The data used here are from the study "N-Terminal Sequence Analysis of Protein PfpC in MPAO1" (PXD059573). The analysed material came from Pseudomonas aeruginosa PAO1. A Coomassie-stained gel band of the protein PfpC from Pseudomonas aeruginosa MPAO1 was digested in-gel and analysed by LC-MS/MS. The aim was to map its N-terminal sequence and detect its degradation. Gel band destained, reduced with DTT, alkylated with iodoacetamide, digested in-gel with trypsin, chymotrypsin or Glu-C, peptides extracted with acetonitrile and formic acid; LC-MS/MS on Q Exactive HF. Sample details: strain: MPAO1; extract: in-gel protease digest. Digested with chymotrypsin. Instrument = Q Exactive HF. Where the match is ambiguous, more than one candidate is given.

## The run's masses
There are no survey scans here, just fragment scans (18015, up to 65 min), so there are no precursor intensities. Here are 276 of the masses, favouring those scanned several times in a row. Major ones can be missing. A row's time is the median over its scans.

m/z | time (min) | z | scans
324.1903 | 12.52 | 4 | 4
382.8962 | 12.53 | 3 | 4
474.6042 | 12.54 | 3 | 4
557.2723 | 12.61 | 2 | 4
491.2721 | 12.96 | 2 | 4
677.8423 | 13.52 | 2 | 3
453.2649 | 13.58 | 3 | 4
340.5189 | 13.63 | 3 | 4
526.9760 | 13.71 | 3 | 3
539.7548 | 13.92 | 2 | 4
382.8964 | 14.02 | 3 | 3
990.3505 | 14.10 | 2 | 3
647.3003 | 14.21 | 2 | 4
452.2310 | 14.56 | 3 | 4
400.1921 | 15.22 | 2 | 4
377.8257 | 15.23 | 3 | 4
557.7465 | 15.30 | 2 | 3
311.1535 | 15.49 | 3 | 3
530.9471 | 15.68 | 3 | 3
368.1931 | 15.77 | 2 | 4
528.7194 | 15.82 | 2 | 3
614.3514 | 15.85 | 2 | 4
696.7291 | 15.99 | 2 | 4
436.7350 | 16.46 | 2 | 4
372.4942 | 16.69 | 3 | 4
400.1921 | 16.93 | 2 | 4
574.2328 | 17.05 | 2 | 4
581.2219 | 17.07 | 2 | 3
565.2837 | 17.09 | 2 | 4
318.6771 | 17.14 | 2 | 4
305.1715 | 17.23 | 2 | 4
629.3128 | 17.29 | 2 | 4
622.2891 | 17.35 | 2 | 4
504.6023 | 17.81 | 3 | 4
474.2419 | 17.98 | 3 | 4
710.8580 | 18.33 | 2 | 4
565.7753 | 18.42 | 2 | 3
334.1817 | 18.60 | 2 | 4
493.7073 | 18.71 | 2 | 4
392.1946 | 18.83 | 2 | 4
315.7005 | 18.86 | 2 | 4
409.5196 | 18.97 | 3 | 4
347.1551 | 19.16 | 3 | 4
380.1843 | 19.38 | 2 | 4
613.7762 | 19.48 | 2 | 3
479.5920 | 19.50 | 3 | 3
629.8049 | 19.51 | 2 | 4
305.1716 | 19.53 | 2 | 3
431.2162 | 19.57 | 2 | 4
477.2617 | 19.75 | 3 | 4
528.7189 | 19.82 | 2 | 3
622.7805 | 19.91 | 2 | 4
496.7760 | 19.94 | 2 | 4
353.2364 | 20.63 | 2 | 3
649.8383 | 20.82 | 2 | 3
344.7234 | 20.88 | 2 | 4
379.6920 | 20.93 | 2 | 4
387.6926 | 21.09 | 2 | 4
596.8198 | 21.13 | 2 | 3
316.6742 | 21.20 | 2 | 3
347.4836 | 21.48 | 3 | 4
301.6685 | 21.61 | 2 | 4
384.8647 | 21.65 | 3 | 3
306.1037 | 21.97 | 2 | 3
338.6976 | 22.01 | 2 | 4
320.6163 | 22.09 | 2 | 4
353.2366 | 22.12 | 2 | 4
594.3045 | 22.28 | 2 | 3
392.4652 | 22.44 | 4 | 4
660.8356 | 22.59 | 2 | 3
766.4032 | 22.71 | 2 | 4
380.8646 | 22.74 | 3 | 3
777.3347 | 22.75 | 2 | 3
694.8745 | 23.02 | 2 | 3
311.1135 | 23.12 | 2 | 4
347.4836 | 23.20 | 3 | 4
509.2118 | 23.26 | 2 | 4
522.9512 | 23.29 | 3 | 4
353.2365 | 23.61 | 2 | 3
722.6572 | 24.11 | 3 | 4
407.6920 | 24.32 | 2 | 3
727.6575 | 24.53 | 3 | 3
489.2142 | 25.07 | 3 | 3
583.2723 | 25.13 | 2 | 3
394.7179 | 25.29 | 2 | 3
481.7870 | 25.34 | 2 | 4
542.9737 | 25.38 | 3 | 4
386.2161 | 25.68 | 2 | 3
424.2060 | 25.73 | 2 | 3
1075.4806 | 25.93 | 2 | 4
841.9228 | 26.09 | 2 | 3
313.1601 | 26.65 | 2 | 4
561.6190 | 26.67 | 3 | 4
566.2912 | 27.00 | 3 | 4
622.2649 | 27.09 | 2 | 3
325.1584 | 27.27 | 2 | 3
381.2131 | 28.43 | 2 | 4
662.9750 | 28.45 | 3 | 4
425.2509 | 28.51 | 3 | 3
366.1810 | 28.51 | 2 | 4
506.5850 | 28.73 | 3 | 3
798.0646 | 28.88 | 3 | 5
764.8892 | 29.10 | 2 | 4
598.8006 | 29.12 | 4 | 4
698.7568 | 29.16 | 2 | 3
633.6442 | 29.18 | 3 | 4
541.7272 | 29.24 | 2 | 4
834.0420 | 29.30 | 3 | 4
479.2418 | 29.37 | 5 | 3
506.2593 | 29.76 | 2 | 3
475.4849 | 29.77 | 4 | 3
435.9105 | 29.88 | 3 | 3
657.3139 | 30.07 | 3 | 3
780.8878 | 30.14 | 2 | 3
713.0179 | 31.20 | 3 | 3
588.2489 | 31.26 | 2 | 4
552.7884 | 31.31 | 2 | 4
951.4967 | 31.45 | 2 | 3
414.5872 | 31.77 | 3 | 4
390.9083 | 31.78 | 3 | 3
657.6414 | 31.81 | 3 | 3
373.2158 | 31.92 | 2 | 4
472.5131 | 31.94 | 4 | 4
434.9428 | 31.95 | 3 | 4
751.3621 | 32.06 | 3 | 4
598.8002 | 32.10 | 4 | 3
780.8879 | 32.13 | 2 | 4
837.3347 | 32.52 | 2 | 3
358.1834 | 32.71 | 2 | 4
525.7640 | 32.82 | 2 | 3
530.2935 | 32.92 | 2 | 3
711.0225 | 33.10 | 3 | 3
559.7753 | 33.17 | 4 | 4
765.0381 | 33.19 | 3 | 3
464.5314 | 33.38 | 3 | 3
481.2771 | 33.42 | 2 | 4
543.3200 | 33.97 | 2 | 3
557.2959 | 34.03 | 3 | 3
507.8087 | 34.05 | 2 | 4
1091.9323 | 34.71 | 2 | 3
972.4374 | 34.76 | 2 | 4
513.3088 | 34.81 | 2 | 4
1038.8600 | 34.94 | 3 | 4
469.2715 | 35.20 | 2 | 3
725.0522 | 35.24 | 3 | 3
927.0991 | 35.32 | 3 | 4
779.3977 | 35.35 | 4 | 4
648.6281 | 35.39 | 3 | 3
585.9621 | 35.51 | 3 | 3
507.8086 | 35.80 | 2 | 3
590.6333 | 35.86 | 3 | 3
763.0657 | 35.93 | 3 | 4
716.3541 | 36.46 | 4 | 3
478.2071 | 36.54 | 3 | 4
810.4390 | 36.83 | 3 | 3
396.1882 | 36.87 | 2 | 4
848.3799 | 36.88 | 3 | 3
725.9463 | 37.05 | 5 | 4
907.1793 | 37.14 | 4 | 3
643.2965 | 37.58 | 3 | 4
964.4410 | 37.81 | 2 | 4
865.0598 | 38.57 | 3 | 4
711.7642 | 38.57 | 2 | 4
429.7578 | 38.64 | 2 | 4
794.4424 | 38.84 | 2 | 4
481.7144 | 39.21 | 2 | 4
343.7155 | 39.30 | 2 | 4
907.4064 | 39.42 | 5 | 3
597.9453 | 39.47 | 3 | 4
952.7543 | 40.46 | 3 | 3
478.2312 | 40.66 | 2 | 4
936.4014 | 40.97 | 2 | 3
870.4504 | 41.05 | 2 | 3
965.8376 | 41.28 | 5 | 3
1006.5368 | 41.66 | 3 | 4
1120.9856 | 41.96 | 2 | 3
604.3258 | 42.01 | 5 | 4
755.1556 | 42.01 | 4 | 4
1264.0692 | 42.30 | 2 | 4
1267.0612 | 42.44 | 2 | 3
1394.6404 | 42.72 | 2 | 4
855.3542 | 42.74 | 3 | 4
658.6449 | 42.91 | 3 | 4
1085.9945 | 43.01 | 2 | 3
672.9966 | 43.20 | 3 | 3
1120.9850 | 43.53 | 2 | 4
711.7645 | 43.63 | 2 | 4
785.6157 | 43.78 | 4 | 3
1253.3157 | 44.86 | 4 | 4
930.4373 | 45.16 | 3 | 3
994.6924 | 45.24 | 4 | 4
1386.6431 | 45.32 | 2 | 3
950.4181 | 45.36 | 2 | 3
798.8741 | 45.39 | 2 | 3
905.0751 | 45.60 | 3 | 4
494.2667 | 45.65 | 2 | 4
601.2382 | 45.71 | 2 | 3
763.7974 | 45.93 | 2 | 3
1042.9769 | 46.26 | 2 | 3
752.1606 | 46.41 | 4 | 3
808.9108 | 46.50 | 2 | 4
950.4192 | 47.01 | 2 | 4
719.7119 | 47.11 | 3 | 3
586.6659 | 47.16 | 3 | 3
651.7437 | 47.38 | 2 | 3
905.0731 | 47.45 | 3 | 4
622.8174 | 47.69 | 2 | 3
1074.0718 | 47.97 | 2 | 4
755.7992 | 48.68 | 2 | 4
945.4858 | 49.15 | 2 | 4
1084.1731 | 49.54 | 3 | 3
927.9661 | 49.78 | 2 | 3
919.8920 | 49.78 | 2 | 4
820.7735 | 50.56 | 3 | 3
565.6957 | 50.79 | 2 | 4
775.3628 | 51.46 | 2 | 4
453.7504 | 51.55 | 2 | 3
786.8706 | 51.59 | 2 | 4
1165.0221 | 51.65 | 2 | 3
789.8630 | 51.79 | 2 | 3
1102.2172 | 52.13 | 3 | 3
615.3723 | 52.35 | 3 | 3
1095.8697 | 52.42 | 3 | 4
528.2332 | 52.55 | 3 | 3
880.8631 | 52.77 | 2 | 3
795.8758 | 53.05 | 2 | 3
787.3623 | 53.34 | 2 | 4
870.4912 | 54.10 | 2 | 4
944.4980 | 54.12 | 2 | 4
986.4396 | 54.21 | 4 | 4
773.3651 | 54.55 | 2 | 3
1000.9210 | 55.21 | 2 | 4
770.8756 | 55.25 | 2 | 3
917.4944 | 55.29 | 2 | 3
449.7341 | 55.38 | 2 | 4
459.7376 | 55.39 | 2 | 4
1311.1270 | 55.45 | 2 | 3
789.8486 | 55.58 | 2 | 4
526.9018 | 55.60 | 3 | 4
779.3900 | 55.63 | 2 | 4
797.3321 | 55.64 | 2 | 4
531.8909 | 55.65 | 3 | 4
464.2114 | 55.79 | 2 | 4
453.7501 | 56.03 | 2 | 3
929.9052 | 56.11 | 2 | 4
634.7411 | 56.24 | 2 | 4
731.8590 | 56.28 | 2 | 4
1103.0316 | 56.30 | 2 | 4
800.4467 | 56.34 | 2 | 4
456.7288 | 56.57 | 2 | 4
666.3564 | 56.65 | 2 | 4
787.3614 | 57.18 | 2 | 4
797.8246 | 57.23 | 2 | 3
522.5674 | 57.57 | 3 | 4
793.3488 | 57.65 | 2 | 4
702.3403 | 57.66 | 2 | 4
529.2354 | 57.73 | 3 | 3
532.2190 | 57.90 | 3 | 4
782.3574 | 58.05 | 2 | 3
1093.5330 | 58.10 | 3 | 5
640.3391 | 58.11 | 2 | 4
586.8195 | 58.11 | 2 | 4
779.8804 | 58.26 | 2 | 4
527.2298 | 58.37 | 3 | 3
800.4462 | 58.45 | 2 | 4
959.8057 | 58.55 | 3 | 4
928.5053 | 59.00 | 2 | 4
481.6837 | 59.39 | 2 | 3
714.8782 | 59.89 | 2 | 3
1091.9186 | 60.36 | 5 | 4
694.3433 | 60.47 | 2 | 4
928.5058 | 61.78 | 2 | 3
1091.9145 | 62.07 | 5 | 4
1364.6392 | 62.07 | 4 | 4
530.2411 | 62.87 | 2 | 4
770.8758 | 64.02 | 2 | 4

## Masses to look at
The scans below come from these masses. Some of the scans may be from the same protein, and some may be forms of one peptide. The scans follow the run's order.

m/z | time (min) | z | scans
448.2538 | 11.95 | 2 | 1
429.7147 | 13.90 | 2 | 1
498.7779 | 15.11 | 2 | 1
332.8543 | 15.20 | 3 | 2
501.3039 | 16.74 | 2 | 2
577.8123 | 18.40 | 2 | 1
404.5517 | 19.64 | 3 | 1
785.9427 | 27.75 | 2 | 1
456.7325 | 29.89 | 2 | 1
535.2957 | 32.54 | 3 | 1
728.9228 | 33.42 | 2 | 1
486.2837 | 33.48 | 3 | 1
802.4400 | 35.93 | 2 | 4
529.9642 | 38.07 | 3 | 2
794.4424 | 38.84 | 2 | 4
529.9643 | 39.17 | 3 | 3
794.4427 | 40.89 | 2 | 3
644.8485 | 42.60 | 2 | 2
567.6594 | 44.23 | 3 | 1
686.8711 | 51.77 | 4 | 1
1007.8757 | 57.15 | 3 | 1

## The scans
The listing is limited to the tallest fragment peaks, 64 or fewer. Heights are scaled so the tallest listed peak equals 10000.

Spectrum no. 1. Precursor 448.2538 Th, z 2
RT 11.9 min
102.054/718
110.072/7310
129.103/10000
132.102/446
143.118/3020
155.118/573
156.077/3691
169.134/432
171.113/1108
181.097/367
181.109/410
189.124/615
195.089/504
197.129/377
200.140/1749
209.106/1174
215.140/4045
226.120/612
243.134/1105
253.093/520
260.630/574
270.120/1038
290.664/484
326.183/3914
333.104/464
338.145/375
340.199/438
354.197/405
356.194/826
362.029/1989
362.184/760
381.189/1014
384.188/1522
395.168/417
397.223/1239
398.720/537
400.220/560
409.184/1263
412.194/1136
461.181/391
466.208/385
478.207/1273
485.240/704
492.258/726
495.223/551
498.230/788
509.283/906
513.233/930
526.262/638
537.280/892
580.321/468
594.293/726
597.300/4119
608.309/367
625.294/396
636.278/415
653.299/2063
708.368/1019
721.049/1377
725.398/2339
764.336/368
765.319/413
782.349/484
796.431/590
Putative peptide: VAKAEAHGL [99%]
Ions assigned: {"Imm-H": 110.072, "y1": 132.102, "a2": 143.118, "b2": 171.113, "y2": 189.124, "y3": 326.183, "EAH internal": 338.145, "b7++": 354.197, "EAHG internal": 395.168, "y4": 397.223, "y8++": 398.720, "AKAE internal": 400.220, "AEAH internal": 409.184, "y5": 526.262, "y6": 597.300, "y7-NH3": 708.368, "y7": 725.398, "y8": 796.431}

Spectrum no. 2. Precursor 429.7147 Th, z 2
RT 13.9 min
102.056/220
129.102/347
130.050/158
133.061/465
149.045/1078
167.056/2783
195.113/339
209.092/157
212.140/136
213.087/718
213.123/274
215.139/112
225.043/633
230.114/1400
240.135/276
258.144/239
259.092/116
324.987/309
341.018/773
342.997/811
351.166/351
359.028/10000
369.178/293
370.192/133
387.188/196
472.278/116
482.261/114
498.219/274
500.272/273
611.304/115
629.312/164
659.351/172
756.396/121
Putative peptide: KEEIEPN [99%]
Ions assigned: {"Imm-E": 102.056, "y1": 133.061, "y2-NH3": 213.087, "y2": 230.114, "b2-H2O": 240.135, "b2": 258.144, "b3-H2O": 369.178, "b3": 387.188, "a4": 472.278, "b4-H2O": 482.261, "b4": 500.272, "b5-H2O": 611.304, "b5": 629.312}

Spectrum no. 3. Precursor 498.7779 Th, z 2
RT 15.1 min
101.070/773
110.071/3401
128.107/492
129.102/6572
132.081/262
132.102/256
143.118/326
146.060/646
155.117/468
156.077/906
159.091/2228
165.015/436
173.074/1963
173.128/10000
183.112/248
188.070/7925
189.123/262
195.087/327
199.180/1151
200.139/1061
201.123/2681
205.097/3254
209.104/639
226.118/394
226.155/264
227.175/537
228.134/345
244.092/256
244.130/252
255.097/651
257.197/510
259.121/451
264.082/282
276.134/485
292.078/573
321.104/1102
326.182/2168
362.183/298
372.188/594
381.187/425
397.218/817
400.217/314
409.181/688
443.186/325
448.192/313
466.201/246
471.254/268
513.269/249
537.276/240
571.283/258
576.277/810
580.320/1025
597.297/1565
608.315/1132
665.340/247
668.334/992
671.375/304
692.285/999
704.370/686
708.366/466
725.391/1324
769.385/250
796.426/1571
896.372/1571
Relative to scan 1, this peptide measures about 101.05 Da heavier. Shared peaks include that scan's y1, y2, y3, y4, y6, y7 and y8.
Putative peptide: TVAKAEAHGL [99%]
Ions assigned: {"Imm-H": 110.071, "y1": 132.102, "a2": 173.128, "b2-H2O": 183.112, "y2": 189.123, "b2": 201.123, "y3": 326.182, "y4": 397.218, "AKAE internal": 400.217, "AEAH internal": 409.181, "y6": 597.297, "b7": 671.375, "y7-NH3": 708.366, "y7": 725.391, "y8": 796.426}

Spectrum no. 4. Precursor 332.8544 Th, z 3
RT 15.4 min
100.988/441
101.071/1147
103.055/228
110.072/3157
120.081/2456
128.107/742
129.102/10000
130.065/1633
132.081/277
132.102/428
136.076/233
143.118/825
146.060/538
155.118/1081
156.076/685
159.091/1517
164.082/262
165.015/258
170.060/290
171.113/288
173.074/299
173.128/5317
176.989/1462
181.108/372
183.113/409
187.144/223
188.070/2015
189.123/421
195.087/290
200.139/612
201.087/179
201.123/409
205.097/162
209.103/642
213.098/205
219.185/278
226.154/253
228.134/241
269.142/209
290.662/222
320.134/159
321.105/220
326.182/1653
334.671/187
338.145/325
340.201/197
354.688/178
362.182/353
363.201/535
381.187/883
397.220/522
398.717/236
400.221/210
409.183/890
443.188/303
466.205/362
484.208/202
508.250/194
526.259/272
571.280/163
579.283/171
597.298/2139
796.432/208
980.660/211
Same neutral mass as scan 3, at another charge and at about the same time. Shared peaks include scan 3's b2, y1, y2, y3, y4, y6 and y8.
Putative peptide: TVAKAEAHGL [99%]
Ions assigned: {"Imm-H": 110.072, "y1": 132.102, "y2-H2O": 171.113, "a2": 173.128, "b2-H2O": 183.113, "y2": 189.123, "b2": 201.123, "EAH-H2O internal": 320.134, "y3": 326.182, "EAH internal": 338.145, "y7-NH3++": 354.688, "y7++": 363.201, "y4": 397.220, "y8++": 398.717, "AKAE internal": 400.221, "AEAH internal": 409.183, "y5-H2O": 508.250, "y5": 526.259, "y6-H2O": 579.283, "y6": 597.298, "y8": 796.432}

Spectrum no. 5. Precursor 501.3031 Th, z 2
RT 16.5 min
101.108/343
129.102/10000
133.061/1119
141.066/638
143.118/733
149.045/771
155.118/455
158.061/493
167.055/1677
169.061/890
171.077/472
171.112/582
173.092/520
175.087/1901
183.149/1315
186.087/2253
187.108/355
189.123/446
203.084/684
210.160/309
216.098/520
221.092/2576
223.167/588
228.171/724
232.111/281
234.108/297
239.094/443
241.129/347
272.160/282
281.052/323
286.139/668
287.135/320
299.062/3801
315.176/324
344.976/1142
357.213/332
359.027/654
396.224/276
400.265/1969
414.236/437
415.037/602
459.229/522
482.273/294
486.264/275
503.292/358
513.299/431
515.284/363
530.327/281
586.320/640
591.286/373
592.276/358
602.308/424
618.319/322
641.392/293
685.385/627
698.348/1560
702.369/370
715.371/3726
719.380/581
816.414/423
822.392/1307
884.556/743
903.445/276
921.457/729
Putative peptide: KVADVKTAVA [80%]
Ions assigned: {"a1": 101.108, "y2-H2O": 171.112, "y2": 189.123, "b2-H2O": 210.160, "b2": 228.171, "b4-H2O": 396.224, "b4": 414.236, "b5": 513.299, "b6": 641.392, "y7-H2O": 685.385}

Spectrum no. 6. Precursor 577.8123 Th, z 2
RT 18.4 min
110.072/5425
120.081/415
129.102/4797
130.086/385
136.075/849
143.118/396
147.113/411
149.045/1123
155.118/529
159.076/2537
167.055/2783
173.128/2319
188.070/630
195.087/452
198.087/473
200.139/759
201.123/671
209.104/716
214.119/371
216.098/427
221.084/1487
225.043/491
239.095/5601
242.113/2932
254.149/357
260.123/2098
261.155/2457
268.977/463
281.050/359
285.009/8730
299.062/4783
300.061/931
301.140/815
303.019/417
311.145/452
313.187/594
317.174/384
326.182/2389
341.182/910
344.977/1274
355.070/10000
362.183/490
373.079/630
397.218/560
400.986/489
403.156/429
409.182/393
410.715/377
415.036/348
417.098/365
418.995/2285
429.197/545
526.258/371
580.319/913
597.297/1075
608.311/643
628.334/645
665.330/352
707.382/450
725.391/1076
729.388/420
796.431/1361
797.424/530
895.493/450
Relative to scan 4, this peptide measures about 158.07 Da heavier. Shared peaks include that scan's y3, y4, y5, y6 and y8.
Putative peptide: SATVAKAEAHGL [99%]
Ions assigned: {"Imm-H": 110.072, "b2": 159.076, "b3-H2O": 242.113, "b3": 260.123, "y3": 326.182, "b4-H2O": 341.182, "y4": 397.218, "AEAH internal": 409.182, "y5": 526.258, "y6": 597.297, "y7-H2O": 707.382, "y7": 725.391, "y8": 796.431, "y9": 895.493}

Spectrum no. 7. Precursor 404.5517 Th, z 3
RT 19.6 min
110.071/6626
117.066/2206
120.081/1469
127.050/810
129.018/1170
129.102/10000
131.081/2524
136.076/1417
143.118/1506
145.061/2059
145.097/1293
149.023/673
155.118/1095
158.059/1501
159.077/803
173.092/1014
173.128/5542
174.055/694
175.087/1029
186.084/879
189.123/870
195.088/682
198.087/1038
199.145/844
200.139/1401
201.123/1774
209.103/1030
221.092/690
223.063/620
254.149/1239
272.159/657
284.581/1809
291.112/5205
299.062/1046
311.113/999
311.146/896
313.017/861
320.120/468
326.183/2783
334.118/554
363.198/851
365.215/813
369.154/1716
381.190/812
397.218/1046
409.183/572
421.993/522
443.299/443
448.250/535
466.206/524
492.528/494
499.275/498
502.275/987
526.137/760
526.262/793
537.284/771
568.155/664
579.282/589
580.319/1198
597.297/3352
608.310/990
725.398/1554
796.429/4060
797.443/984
Against scan 6, the neutral mass is about 57.02 Da heavier. The peaks in common include scan 6's y3, y4, y5, y6, y7 and y8.
Putative peptide: GSATVAKAEAHGL [99%]
Ions assigned: {"Imm-H": 110.071, "a2": 117.066, "b2-H2O": 127.050, "b2": 145.061, "y2": 189.123, "b3-H2O": 198.087, "ATV-H2O internal": 254.149, "ATV internal": 272.159, "y3": 326.183, "y7++": 363.198, "y4": 397.218, "AEAH internal": 409.183, "y9++": 448.250, "y5": 526.262, "y6-H2O": 579.282, "y6": 597.297, "y7": 725.398, "y8": 796.429}

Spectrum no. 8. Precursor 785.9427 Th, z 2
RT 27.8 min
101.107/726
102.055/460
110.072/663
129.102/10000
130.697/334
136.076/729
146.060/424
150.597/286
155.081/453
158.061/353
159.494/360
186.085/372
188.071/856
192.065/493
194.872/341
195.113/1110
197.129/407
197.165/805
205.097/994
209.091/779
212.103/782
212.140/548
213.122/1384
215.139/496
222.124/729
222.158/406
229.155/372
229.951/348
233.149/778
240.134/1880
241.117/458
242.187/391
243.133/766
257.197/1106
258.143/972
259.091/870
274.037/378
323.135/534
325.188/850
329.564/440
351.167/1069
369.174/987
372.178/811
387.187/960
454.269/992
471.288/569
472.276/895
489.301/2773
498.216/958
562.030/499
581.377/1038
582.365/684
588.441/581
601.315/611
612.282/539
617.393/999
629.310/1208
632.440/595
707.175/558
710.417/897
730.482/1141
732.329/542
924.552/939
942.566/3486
Relative to scan 2, the neutral mass is about 712.46 Da heavier. Recurring here: that scan's b2, b3 and b5. Shifted by that mass: that scan's y2 to 942.566 (y9 here).
Putative peptide: KEEIEPN(+0.98)LKKGATL [85%] or KEEIEPNLKKGATL as its M+1 isotope [5%]
The extra dalton could be deamidation or an isotope peak.
Ions assigned for the leading candidate: {"a1": 101.107, "Imm-E": 102.055, "y2-H2O": 215.139, "y2": 233.149, "b2-H2O": 240.134, "b2-NH3": 241.117, "b2": 258.143, "b3-H2O": 369.174, "EEI internal": 372.178, "b3": 387.187, "y5-H2O": 471.288, "y5-NH3": 472.276, "y5": 489.301, "a5": 601.315, "b5-NH3": 612.282, "y6": 617.393, "b5": 629.310, "y7": 730.482, "y9-H2O": 924.552, "y9": 942.566}

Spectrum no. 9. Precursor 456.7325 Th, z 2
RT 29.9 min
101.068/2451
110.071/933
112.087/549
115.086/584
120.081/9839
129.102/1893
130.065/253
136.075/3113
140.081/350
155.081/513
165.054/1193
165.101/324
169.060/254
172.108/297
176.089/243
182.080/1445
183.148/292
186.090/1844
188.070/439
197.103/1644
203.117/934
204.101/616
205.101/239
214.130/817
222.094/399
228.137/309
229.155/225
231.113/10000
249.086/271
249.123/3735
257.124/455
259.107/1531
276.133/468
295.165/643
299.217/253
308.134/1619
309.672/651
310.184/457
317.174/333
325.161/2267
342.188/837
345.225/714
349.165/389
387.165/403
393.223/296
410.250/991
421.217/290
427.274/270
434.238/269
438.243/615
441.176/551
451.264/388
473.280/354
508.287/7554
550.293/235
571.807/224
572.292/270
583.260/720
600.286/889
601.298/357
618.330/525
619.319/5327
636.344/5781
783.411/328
Putative peptide: EFQGRLY [99%]
Ions assigned: {"Imm-R-NH3": 112.087, "Imm-F": 120.081, "Imm-Y": 136.075, "y1": 182.080, "GR internal": 214.130, "a2": 249.123, "b2-H2O": 259.107, "FQ internal": 276.133, "y2": 295.165, "QGR internal": 342.188, "b3-H2O": 387.165, "y3-NH3": 434.238, "y3": 451.264, "y4": 508.287, "b5-H2O": 600.286, "y5-NH3": 619.319, "y5": 636.344, "y6": 783.411}

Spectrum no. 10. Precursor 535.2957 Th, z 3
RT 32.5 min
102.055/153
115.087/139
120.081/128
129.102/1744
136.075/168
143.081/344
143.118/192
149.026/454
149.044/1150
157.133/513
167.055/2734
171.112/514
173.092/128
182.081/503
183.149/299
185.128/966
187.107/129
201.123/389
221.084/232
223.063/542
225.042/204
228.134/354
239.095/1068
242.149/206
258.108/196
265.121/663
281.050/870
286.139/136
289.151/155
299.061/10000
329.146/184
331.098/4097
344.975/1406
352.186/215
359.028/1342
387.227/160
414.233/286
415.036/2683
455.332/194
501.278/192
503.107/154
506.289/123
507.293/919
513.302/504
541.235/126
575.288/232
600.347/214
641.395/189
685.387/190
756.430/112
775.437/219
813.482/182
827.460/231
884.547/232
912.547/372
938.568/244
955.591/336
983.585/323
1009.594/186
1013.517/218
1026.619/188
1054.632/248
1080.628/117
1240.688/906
Putative peptide: KVADVKTAVAAADVVM(+15.99) [90%]
Ions assigned: {"y1-CH4SO": 102.055, "y2-CH4SO": 201.123, "y2": 265.121, "b4": 414.233, "b5": 513.302, "b6": 641.395, "b8": 813.482, "b9": 912.547, "a10": 955.591, "b10": 983.585, "b11": 1054.632, "b13": 1240.688}

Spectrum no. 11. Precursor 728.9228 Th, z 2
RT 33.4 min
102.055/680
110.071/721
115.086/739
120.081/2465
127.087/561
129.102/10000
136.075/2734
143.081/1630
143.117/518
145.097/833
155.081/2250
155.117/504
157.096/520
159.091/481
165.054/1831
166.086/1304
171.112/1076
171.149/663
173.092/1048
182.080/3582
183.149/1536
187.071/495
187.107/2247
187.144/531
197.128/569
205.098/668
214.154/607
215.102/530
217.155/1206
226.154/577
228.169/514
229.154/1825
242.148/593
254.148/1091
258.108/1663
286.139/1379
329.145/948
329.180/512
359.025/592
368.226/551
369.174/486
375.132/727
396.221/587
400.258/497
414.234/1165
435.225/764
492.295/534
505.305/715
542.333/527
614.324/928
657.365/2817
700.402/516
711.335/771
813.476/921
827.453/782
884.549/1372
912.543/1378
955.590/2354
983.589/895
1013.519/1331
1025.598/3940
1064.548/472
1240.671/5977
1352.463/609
Compared with scan 10, the neutral mass is about 147.03 Da lighter. Shared peaks include scan 10's b4, b8, b9, b10 and b13.
Putative peptide: KVADVKTAVAAADVV [90%]
Ions assigned: {"y2": 217.155, "b2": 228.169, "AVA internal": 242.148, "AAD internal": 258.108, "VAD internal": 286.139, "AAAD internal": 329.145, "b4-H2O": 396.221, "b4": 414.234, "b10++": 492.295, "b8": 813.476, "a9": 884.549, "b9": 912.543, "a10": 955.590, "b10": 983.589, "y11-H2O": 1025.598, "b13": 1240.671}

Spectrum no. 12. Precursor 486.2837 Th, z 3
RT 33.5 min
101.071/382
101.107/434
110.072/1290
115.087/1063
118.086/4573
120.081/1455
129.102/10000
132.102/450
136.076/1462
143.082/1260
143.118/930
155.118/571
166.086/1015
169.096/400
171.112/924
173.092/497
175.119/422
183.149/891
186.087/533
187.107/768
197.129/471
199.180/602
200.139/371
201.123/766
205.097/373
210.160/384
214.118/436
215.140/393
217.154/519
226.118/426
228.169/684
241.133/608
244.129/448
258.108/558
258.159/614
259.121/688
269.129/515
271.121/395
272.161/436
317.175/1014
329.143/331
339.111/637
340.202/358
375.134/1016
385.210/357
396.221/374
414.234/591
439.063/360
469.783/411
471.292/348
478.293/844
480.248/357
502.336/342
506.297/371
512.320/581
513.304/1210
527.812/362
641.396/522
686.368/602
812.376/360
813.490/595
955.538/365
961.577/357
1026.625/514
The same neutral mass as scan 11, at another charge and at about the same time. Recurring here: that scan's b2, b4, b8 and y2.
Putative peptide: KVADVKTAVAAADVV [99%]
Ions assigned: {"a1": 101.107, "y1": 118.086, "b2-H2O": 210.160, "AAA internal": 214.118, "y2": 217.154, "b2": 228.169, "AAD internal": 258.108, "TAV internal": 272.161, "AAAD internal": 329.143, "y4-H2O": 385.210, "b4-H2O": 396.221, "b4": 414.234, "b5": 513.304, "b11++": 527.812, "b6": 641.396, "b8": 813.490}

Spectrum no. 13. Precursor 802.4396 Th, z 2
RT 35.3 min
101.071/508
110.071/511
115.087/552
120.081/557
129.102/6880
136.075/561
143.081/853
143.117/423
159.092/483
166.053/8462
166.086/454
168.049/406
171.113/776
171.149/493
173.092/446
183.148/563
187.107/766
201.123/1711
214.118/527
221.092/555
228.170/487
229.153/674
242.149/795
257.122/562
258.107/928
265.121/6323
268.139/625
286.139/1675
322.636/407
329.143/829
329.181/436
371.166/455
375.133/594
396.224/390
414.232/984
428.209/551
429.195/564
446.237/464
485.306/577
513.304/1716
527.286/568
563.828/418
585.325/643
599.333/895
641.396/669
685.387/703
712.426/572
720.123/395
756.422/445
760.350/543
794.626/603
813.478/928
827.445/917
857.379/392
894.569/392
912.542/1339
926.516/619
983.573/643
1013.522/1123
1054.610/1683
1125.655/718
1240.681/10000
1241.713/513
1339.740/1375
Same neutral mass as scan 10, at another charge, but 3 min later. Recurring here: that scan's b5, b6, b8, b9, b10, b11, b13 and y2.
Putative peptide: KVADVKTAVAAADVVM(+15.99) [99%]
Ions assigned: {"AA-CO internal": 115.087, "AA internal": 143.081, "VA-CO internal": 143.117, "y1": 166.053, "VA internal": 171.113, "TA internal": 173.092, "y2-CH4SO": 201.123, "AAA internal": 214.118, "b2": 228.170, "AVA internal": 242.149, "AAD internal": 258.107, "y2": 265.121, "VAD internal": 286.139, "AAAD internal": 329.143, "b4-H2O": 396.224, "b4": 414.232, "a5": 485.306, "b5": 513.304, "b6": 641.396, "b8": 813.478, "b9": 912.542, "b10": 983.573, "b11": 1054.610, "b12": 1125.655, "b13": 1240.681, "b14": 1339.740}

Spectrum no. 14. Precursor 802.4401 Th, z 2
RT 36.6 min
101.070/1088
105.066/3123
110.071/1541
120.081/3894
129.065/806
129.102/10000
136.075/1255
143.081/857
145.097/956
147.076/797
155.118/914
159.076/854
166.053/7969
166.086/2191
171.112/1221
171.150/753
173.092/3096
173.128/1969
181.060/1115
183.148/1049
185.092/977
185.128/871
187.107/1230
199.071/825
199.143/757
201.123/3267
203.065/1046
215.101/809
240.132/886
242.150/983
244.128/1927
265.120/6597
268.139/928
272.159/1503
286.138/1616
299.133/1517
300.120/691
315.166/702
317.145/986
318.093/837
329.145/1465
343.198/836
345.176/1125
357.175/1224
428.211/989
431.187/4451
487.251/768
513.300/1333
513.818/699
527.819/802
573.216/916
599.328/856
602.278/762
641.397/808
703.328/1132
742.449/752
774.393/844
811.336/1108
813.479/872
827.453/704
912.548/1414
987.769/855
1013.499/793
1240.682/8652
Same neutral mass as scan 10, at another charge, but 4 min later. The peaks in common include scan 10's b5, b6, b8, b9, b13 and y2.
Putative peptide: KVADVKTAVAAADVVM(+15.99) [99%]
Ions assigned: {"y1": 166.053, "y2-CH4SO": 201.123, "AVA internal": 242.150, "y2": 265.120, "TAV internal": 272.159, "VAD internal": 286.138, "AAAD internal": 329.145, "DVK internal": 343.198, "AADV internal": 357.175, "b5": 513.300, "b11++": 527.819, "b6": 641.397, "b7": 742.449, "b8": 813.479, "b9": 912.548, "b13": 1240.682}

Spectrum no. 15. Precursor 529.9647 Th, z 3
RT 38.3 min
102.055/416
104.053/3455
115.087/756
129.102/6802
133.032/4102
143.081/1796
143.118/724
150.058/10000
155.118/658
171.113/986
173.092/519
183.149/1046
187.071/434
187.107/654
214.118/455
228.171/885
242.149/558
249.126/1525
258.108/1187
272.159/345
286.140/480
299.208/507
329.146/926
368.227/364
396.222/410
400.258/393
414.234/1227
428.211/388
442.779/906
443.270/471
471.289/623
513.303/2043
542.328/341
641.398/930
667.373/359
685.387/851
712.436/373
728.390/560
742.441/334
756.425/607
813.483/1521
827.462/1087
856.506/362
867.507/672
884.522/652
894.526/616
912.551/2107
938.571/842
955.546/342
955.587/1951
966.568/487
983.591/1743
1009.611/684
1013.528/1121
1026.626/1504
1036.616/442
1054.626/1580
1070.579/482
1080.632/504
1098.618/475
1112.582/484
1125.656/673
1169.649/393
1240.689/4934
Compared with scan 13, this peptide measures about 15.99 Da lighter. Shared peaks include scan 13's b5, b6, b8, b9, b10, b11, b12 and b13. Shifted by that mass: scan 13's y1 to 150.058, y2 to 249.126.
Putative peptide: KVADVKTAVAAADVVM [99%]
Ions assigned: {"Imm-M": 104.053, "AA-CO internal": 115.087, "AA internal": 143.081, "VA-CO internal": 143.118, "y1": 150.058, "VA internal": 171.113, "TA internal": 173.092, "AD internal": 187.071, "AAA internal": 214.118, "b2": 228.171, "AVA internal": 242.149, "y2": 249.126, "AAD internal": 258.108, "TAV internal": 272.159, "VAD internal": 286.140, "b3": 299.208, "AAAD internal": 329.146, "b4-H2O": 396.222, "VKTA internal": 400.258, "b4": 414.234, "b5": 513.303, "b6": 641.398, "b7": 742.441, "b8": 813.483, "b9": 912.551, "a10": 955.587, "b10-NH3": 966.568, "b10": 983.591, "a11": 1026.626, "b11-H2O": 1036.616, "b11": 1054.626, "b12": 1125.656, "b13": 1240.689}

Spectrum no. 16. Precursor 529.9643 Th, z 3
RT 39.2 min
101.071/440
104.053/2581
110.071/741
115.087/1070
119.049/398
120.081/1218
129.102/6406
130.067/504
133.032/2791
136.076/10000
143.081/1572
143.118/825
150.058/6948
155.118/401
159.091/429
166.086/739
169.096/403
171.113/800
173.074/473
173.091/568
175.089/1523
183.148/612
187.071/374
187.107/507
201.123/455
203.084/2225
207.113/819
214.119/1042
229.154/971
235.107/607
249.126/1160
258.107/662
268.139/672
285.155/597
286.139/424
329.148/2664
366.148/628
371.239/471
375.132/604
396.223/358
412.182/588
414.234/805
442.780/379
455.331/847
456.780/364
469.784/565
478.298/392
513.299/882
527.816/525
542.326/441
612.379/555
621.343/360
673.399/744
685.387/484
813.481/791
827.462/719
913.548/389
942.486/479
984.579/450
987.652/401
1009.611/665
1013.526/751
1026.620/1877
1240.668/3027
Same precursor as scan 15. Shared peaks include scan 15's b4, b5, b8, y1 and y2.
Putative peptide: KVADVKTAVAAADVVM [99%]
Ions assigned: {"Imm-M": 104.053, "y1": 150.058, "AAA internal": 214.119, "y2": 249.126, "AAD internal": 258.107, "VAD internal": 286.139, "b4-H2O": 396.223, "b4": 414.234, "b9++": 456.780, "b5": 513.299, "b11++": 527.816, "b8": 813.481}

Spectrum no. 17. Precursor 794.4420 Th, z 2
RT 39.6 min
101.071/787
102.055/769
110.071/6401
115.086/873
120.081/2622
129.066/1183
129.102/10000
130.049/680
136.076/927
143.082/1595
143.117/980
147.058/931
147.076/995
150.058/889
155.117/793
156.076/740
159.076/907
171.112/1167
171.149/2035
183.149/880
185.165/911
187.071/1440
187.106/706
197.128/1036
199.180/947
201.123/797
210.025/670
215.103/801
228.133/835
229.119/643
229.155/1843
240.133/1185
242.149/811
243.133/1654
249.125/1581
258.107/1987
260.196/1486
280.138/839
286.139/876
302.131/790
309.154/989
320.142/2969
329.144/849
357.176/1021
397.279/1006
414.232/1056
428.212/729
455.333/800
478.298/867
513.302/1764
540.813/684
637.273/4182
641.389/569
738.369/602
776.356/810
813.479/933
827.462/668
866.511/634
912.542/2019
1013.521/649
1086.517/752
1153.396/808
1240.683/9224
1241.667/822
The same neutral mass as scan 16, in a different charge state and at about the same time. The peaks in common include that scan's b4, b5, b8, y1 and y2.
Putative peptide: KVADVKTAVAAADVVM [99%]
Ions assigned: {"y1": 150.058, "y2": 249.125, "b4": 414.232, "b5": 513.302, "b6": 641.389, "b8": 813.479, "b9": 912.542, "b13": 1240.683}

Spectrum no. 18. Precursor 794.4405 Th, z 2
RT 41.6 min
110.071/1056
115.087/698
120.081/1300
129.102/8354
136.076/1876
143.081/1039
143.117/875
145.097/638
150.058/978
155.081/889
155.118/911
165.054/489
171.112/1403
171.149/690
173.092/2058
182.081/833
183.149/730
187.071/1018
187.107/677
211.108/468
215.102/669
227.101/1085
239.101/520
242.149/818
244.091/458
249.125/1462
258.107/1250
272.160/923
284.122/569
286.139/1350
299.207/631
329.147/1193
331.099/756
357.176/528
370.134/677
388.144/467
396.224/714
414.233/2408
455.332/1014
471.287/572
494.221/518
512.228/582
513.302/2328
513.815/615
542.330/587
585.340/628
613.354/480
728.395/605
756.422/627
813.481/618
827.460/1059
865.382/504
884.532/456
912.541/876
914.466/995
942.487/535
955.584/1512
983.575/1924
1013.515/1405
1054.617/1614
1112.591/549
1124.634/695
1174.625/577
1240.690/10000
The same precursor as scan 17, but 2 min later. The peaks in common include that scan's b4, b5, b8, b9, b13, y1 and y2.
Putative peptide: KVADVKTAVAAADVVM [99%]
Ions assigned: {"y1": 150.058, "AVA internal": 242.149, "y2": 249.125, "AAD internal": 258.107, "TAV internal": 272.160, "VAD internal": 286.139, "b3": 299.207, "AAAD internal": 329.147, "AADV internal": 357.176, "b4-H2O": 396.224, "b4": 414.233, "b5": 513.302, "b8": 813.481, "b9": 912.541, "a10": 955.584, "b10": 983.575, "b11": 1054.617, "b13": 1240.690}

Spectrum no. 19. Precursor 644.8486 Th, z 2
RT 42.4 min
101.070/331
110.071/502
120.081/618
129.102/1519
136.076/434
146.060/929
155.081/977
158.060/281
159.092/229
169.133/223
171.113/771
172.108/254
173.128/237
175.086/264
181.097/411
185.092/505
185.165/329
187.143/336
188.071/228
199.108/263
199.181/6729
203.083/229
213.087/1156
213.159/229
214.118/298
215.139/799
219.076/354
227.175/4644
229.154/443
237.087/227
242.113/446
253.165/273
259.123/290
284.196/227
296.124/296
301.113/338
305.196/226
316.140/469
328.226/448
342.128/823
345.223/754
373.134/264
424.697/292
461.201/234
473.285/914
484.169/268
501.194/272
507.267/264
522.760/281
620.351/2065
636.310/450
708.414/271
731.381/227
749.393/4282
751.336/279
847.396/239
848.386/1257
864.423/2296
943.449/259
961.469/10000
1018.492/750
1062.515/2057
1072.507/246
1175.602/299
Putative peptide: ILTPDEFQGRL [99%]
Ions assigned: {"Imm-Q": 101.070, "Imm-F": 120.081, "TP-CO internal": 171.113, "TP-H2O internal": 181.097, "PD-CO internal": 185.092, "LT-CO internal": 187.143, "TP internal": 199.108, "a2": 199.181, "PD internal": 213.087, "LT internal": 215.139, "b2": 227.175, "b3": 328.226, "PDE internal": 342.128, "y3": 345.223, "y4": 473.285, "y9-H2O++": 522.760, "y5": 620.351, "y6-H2O": 731.381, "y6": 749.393, "y7-NH3": 847.396, "y7": 864.423, "y8-H2O": 943.449, "y8": 961.469, "y9": 1062.515, "y10": 1175.602}

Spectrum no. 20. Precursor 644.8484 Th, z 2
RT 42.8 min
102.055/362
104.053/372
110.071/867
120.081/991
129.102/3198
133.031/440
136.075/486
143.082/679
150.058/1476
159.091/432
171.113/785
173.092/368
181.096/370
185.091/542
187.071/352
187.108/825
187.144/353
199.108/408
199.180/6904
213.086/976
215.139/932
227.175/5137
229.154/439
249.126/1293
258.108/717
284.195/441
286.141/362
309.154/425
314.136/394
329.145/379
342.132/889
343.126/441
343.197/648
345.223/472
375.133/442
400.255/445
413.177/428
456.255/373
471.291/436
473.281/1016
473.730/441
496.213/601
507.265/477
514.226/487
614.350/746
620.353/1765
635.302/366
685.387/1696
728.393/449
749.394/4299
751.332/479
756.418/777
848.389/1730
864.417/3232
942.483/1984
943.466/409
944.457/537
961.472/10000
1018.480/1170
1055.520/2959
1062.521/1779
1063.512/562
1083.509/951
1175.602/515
Same precursor as scan 19 and at about the same time. Recurring here: that scan's y3, y4, y5, y6, y7, y8, y9 and y10.
Putative peptide: ILTPDEFQGRL [99%]
Ions assigned: {"Imm-E": 102.055, "Imm-F": 120.081, "TP-CO internal": 171.113, "TP-H2O internal": 181.096, "PD-CO internal": 185.091, "LT-CO internal": 187.144, "TP internal": 199.108, "a2": 199.180, "PD internal": 213.086, "LT internal": 215.139, "b2": 227.175, "TPD internal": 314.136, "y3": 345.223, "y4-NH3": 456.255, "y4": 473.281, "y5": 620.353, "y6": 749.394, "y7": 864.417, "y8-H2O": 943.466, "y8": 961.472, "y9": 1062.521, "y10": 1175.602}

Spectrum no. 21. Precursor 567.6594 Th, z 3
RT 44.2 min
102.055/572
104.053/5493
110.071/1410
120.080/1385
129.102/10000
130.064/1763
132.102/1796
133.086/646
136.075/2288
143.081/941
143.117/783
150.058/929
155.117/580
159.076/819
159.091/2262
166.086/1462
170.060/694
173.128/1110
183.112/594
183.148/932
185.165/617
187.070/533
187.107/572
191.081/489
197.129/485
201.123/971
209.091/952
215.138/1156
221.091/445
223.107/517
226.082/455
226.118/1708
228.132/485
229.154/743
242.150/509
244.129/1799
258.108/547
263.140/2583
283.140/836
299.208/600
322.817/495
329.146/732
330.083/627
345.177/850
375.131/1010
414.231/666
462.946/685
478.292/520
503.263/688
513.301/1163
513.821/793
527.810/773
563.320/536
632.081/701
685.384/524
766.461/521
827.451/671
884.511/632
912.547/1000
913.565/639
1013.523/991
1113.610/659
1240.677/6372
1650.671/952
Relative to scan 15, this peptide measures about 113.08 Da heavier. Shared peaks include scan 15's b3, b4, b5, b9 and b13. Moved by the same mass: scan 15's y1 to 263.140 (y2 here).
Putative peptide: KVADVKTAVAAADVVMI [99%]
Ions assigned: {"Imm-M": 104.053, "y1": 132.102, "AVA internal": 242.150, "AAD internal": 258.108, "y2": 263.140, "b3": 299.208, "AAAD internal": 329.146, "b4": 414.231, "b5": 513.301, "b11++": 527.810, "b9": 912.547, "b13": 1240.677}

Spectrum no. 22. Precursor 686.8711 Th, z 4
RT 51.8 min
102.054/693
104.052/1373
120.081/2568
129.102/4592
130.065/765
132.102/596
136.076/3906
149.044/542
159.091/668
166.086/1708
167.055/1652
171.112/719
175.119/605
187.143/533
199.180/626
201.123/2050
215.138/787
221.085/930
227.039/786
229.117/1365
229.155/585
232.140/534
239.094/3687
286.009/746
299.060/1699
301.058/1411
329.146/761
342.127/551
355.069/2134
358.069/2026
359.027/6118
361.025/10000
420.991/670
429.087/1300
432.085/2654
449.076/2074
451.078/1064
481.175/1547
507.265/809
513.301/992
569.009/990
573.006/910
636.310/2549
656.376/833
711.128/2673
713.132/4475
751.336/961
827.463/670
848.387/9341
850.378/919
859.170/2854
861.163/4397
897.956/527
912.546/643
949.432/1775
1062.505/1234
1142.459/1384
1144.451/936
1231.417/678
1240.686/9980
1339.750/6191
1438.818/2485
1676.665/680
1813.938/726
Relative to scan 21, the neutral mass is about 1043.50 Da heavier. The peaks in common include that scan's b5, b9 and b13.
Putative peptide: KVADVKTAVAAADVVMILTPDEFQGR [99%]
Ions assigned: {"Imm-E": 102.054, "Imm-M": 104.052, "Imm-F": 120.081, "y1": 175.119, "y2": 232.140, "AAAD internal": 329.146, "PDE internal": 342.127, "y4": 507.265, "b5": 513.301, "y5": 636.310, "y6": 751.336, "y7": 848.387, "b9": 912.546, "y8": 949.432, "y9": 1062.505, "b13": 1240.686, "b14": 1339.750, "b15": 1438.818}

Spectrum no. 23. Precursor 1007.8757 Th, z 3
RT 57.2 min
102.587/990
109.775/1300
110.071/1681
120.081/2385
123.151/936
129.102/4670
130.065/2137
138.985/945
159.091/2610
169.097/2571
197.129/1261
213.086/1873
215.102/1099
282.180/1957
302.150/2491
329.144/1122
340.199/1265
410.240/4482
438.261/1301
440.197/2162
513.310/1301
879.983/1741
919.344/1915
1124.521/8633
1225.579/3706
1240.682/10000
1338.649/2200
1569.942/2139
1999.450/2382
Putative peptide: KVADVKTAVAAADVVMILTPDEFQGRLY as its M+1 isotope [60%]
Ions assigned: {"Imm-F": 120.081, "PD internal": 213.086, "DV internal": 215.102, "b3-NH3": 282.180, "AAAD internal": 329.144, "b5": 513.310, "y9": 1124.521, "y10": 1225.579, "b13": 1240.682, "y11": 1338.649}

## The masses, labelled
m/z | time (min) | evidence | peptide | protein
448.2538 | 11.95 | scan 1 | VAKAEAHGL | ilvC
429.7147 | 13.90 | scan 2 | KEEIEPN | ilvC
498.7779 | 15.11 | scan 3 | TVAKAEAHGL | ilvC
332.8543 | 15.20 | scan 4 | TVAKAEAHGL | ilvC
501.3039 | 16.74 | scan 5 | KVADVKTAVA (uncertain) | ilvC, if the peptide is right
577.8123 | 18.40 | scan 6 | SATVAKAEAHGL | ilvC
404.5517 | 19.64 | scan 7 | GSATVAKAEAHGL | ilvC
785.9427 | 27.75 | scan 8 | KEEIEPN(+0.98)LKKGATL | ilvC
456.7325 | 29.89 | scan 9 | EFQGRLY | ilvC
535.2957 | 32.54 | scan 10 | KVADVKTAVAAADVVM(+15.99) | ilvC
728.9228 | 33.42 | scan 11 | KVADVKTAVAAADVV | ilvC
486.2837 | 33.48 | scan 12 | KVADVKTAVAAADVV | ilvC
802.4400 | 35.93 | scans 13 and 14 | KVADVKTAVAAADVVM(+15.99) | ilvC
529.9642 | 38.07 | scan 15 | KVADVKTAVAAADVVM | ilvC
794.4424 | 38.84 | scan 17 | KVADVKTAVAAADVVM | ilvC
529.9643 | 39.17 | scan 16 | KVADVKTAVAAADVVM | ilvC
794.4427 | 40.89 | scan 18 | KVADVKTAVAAADVVM | ilvC
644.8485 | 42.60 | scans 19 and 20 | ILTPDEFQGRL | ilvC
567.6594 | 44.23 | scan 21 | KVADVKTAVAAADVVMI | ilvC
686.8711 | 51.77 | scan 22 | KVADVKTAVAAADVVMILTPDEFQGR | ilvC
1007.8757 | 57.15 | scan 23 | KVADVKTAVAAADVVMILTPDEFQGRLY as its M+1 isotope (uncertain) | ilvC, if the peptide is right

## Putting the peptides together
- Scans 1, 2, 3, 4, 6, 7, 8, 9, 10, 11, 12, 13, 14, 15, 16, 17, 18, 19, 20, 21 and 22: 12 peptides of Ketol-acid reductoisomerase (NADP(+)) (ilvC, Q9HVA2). These scans cover residues 49-103 of its 338 residues. Scans 5 and 23 may belong here too.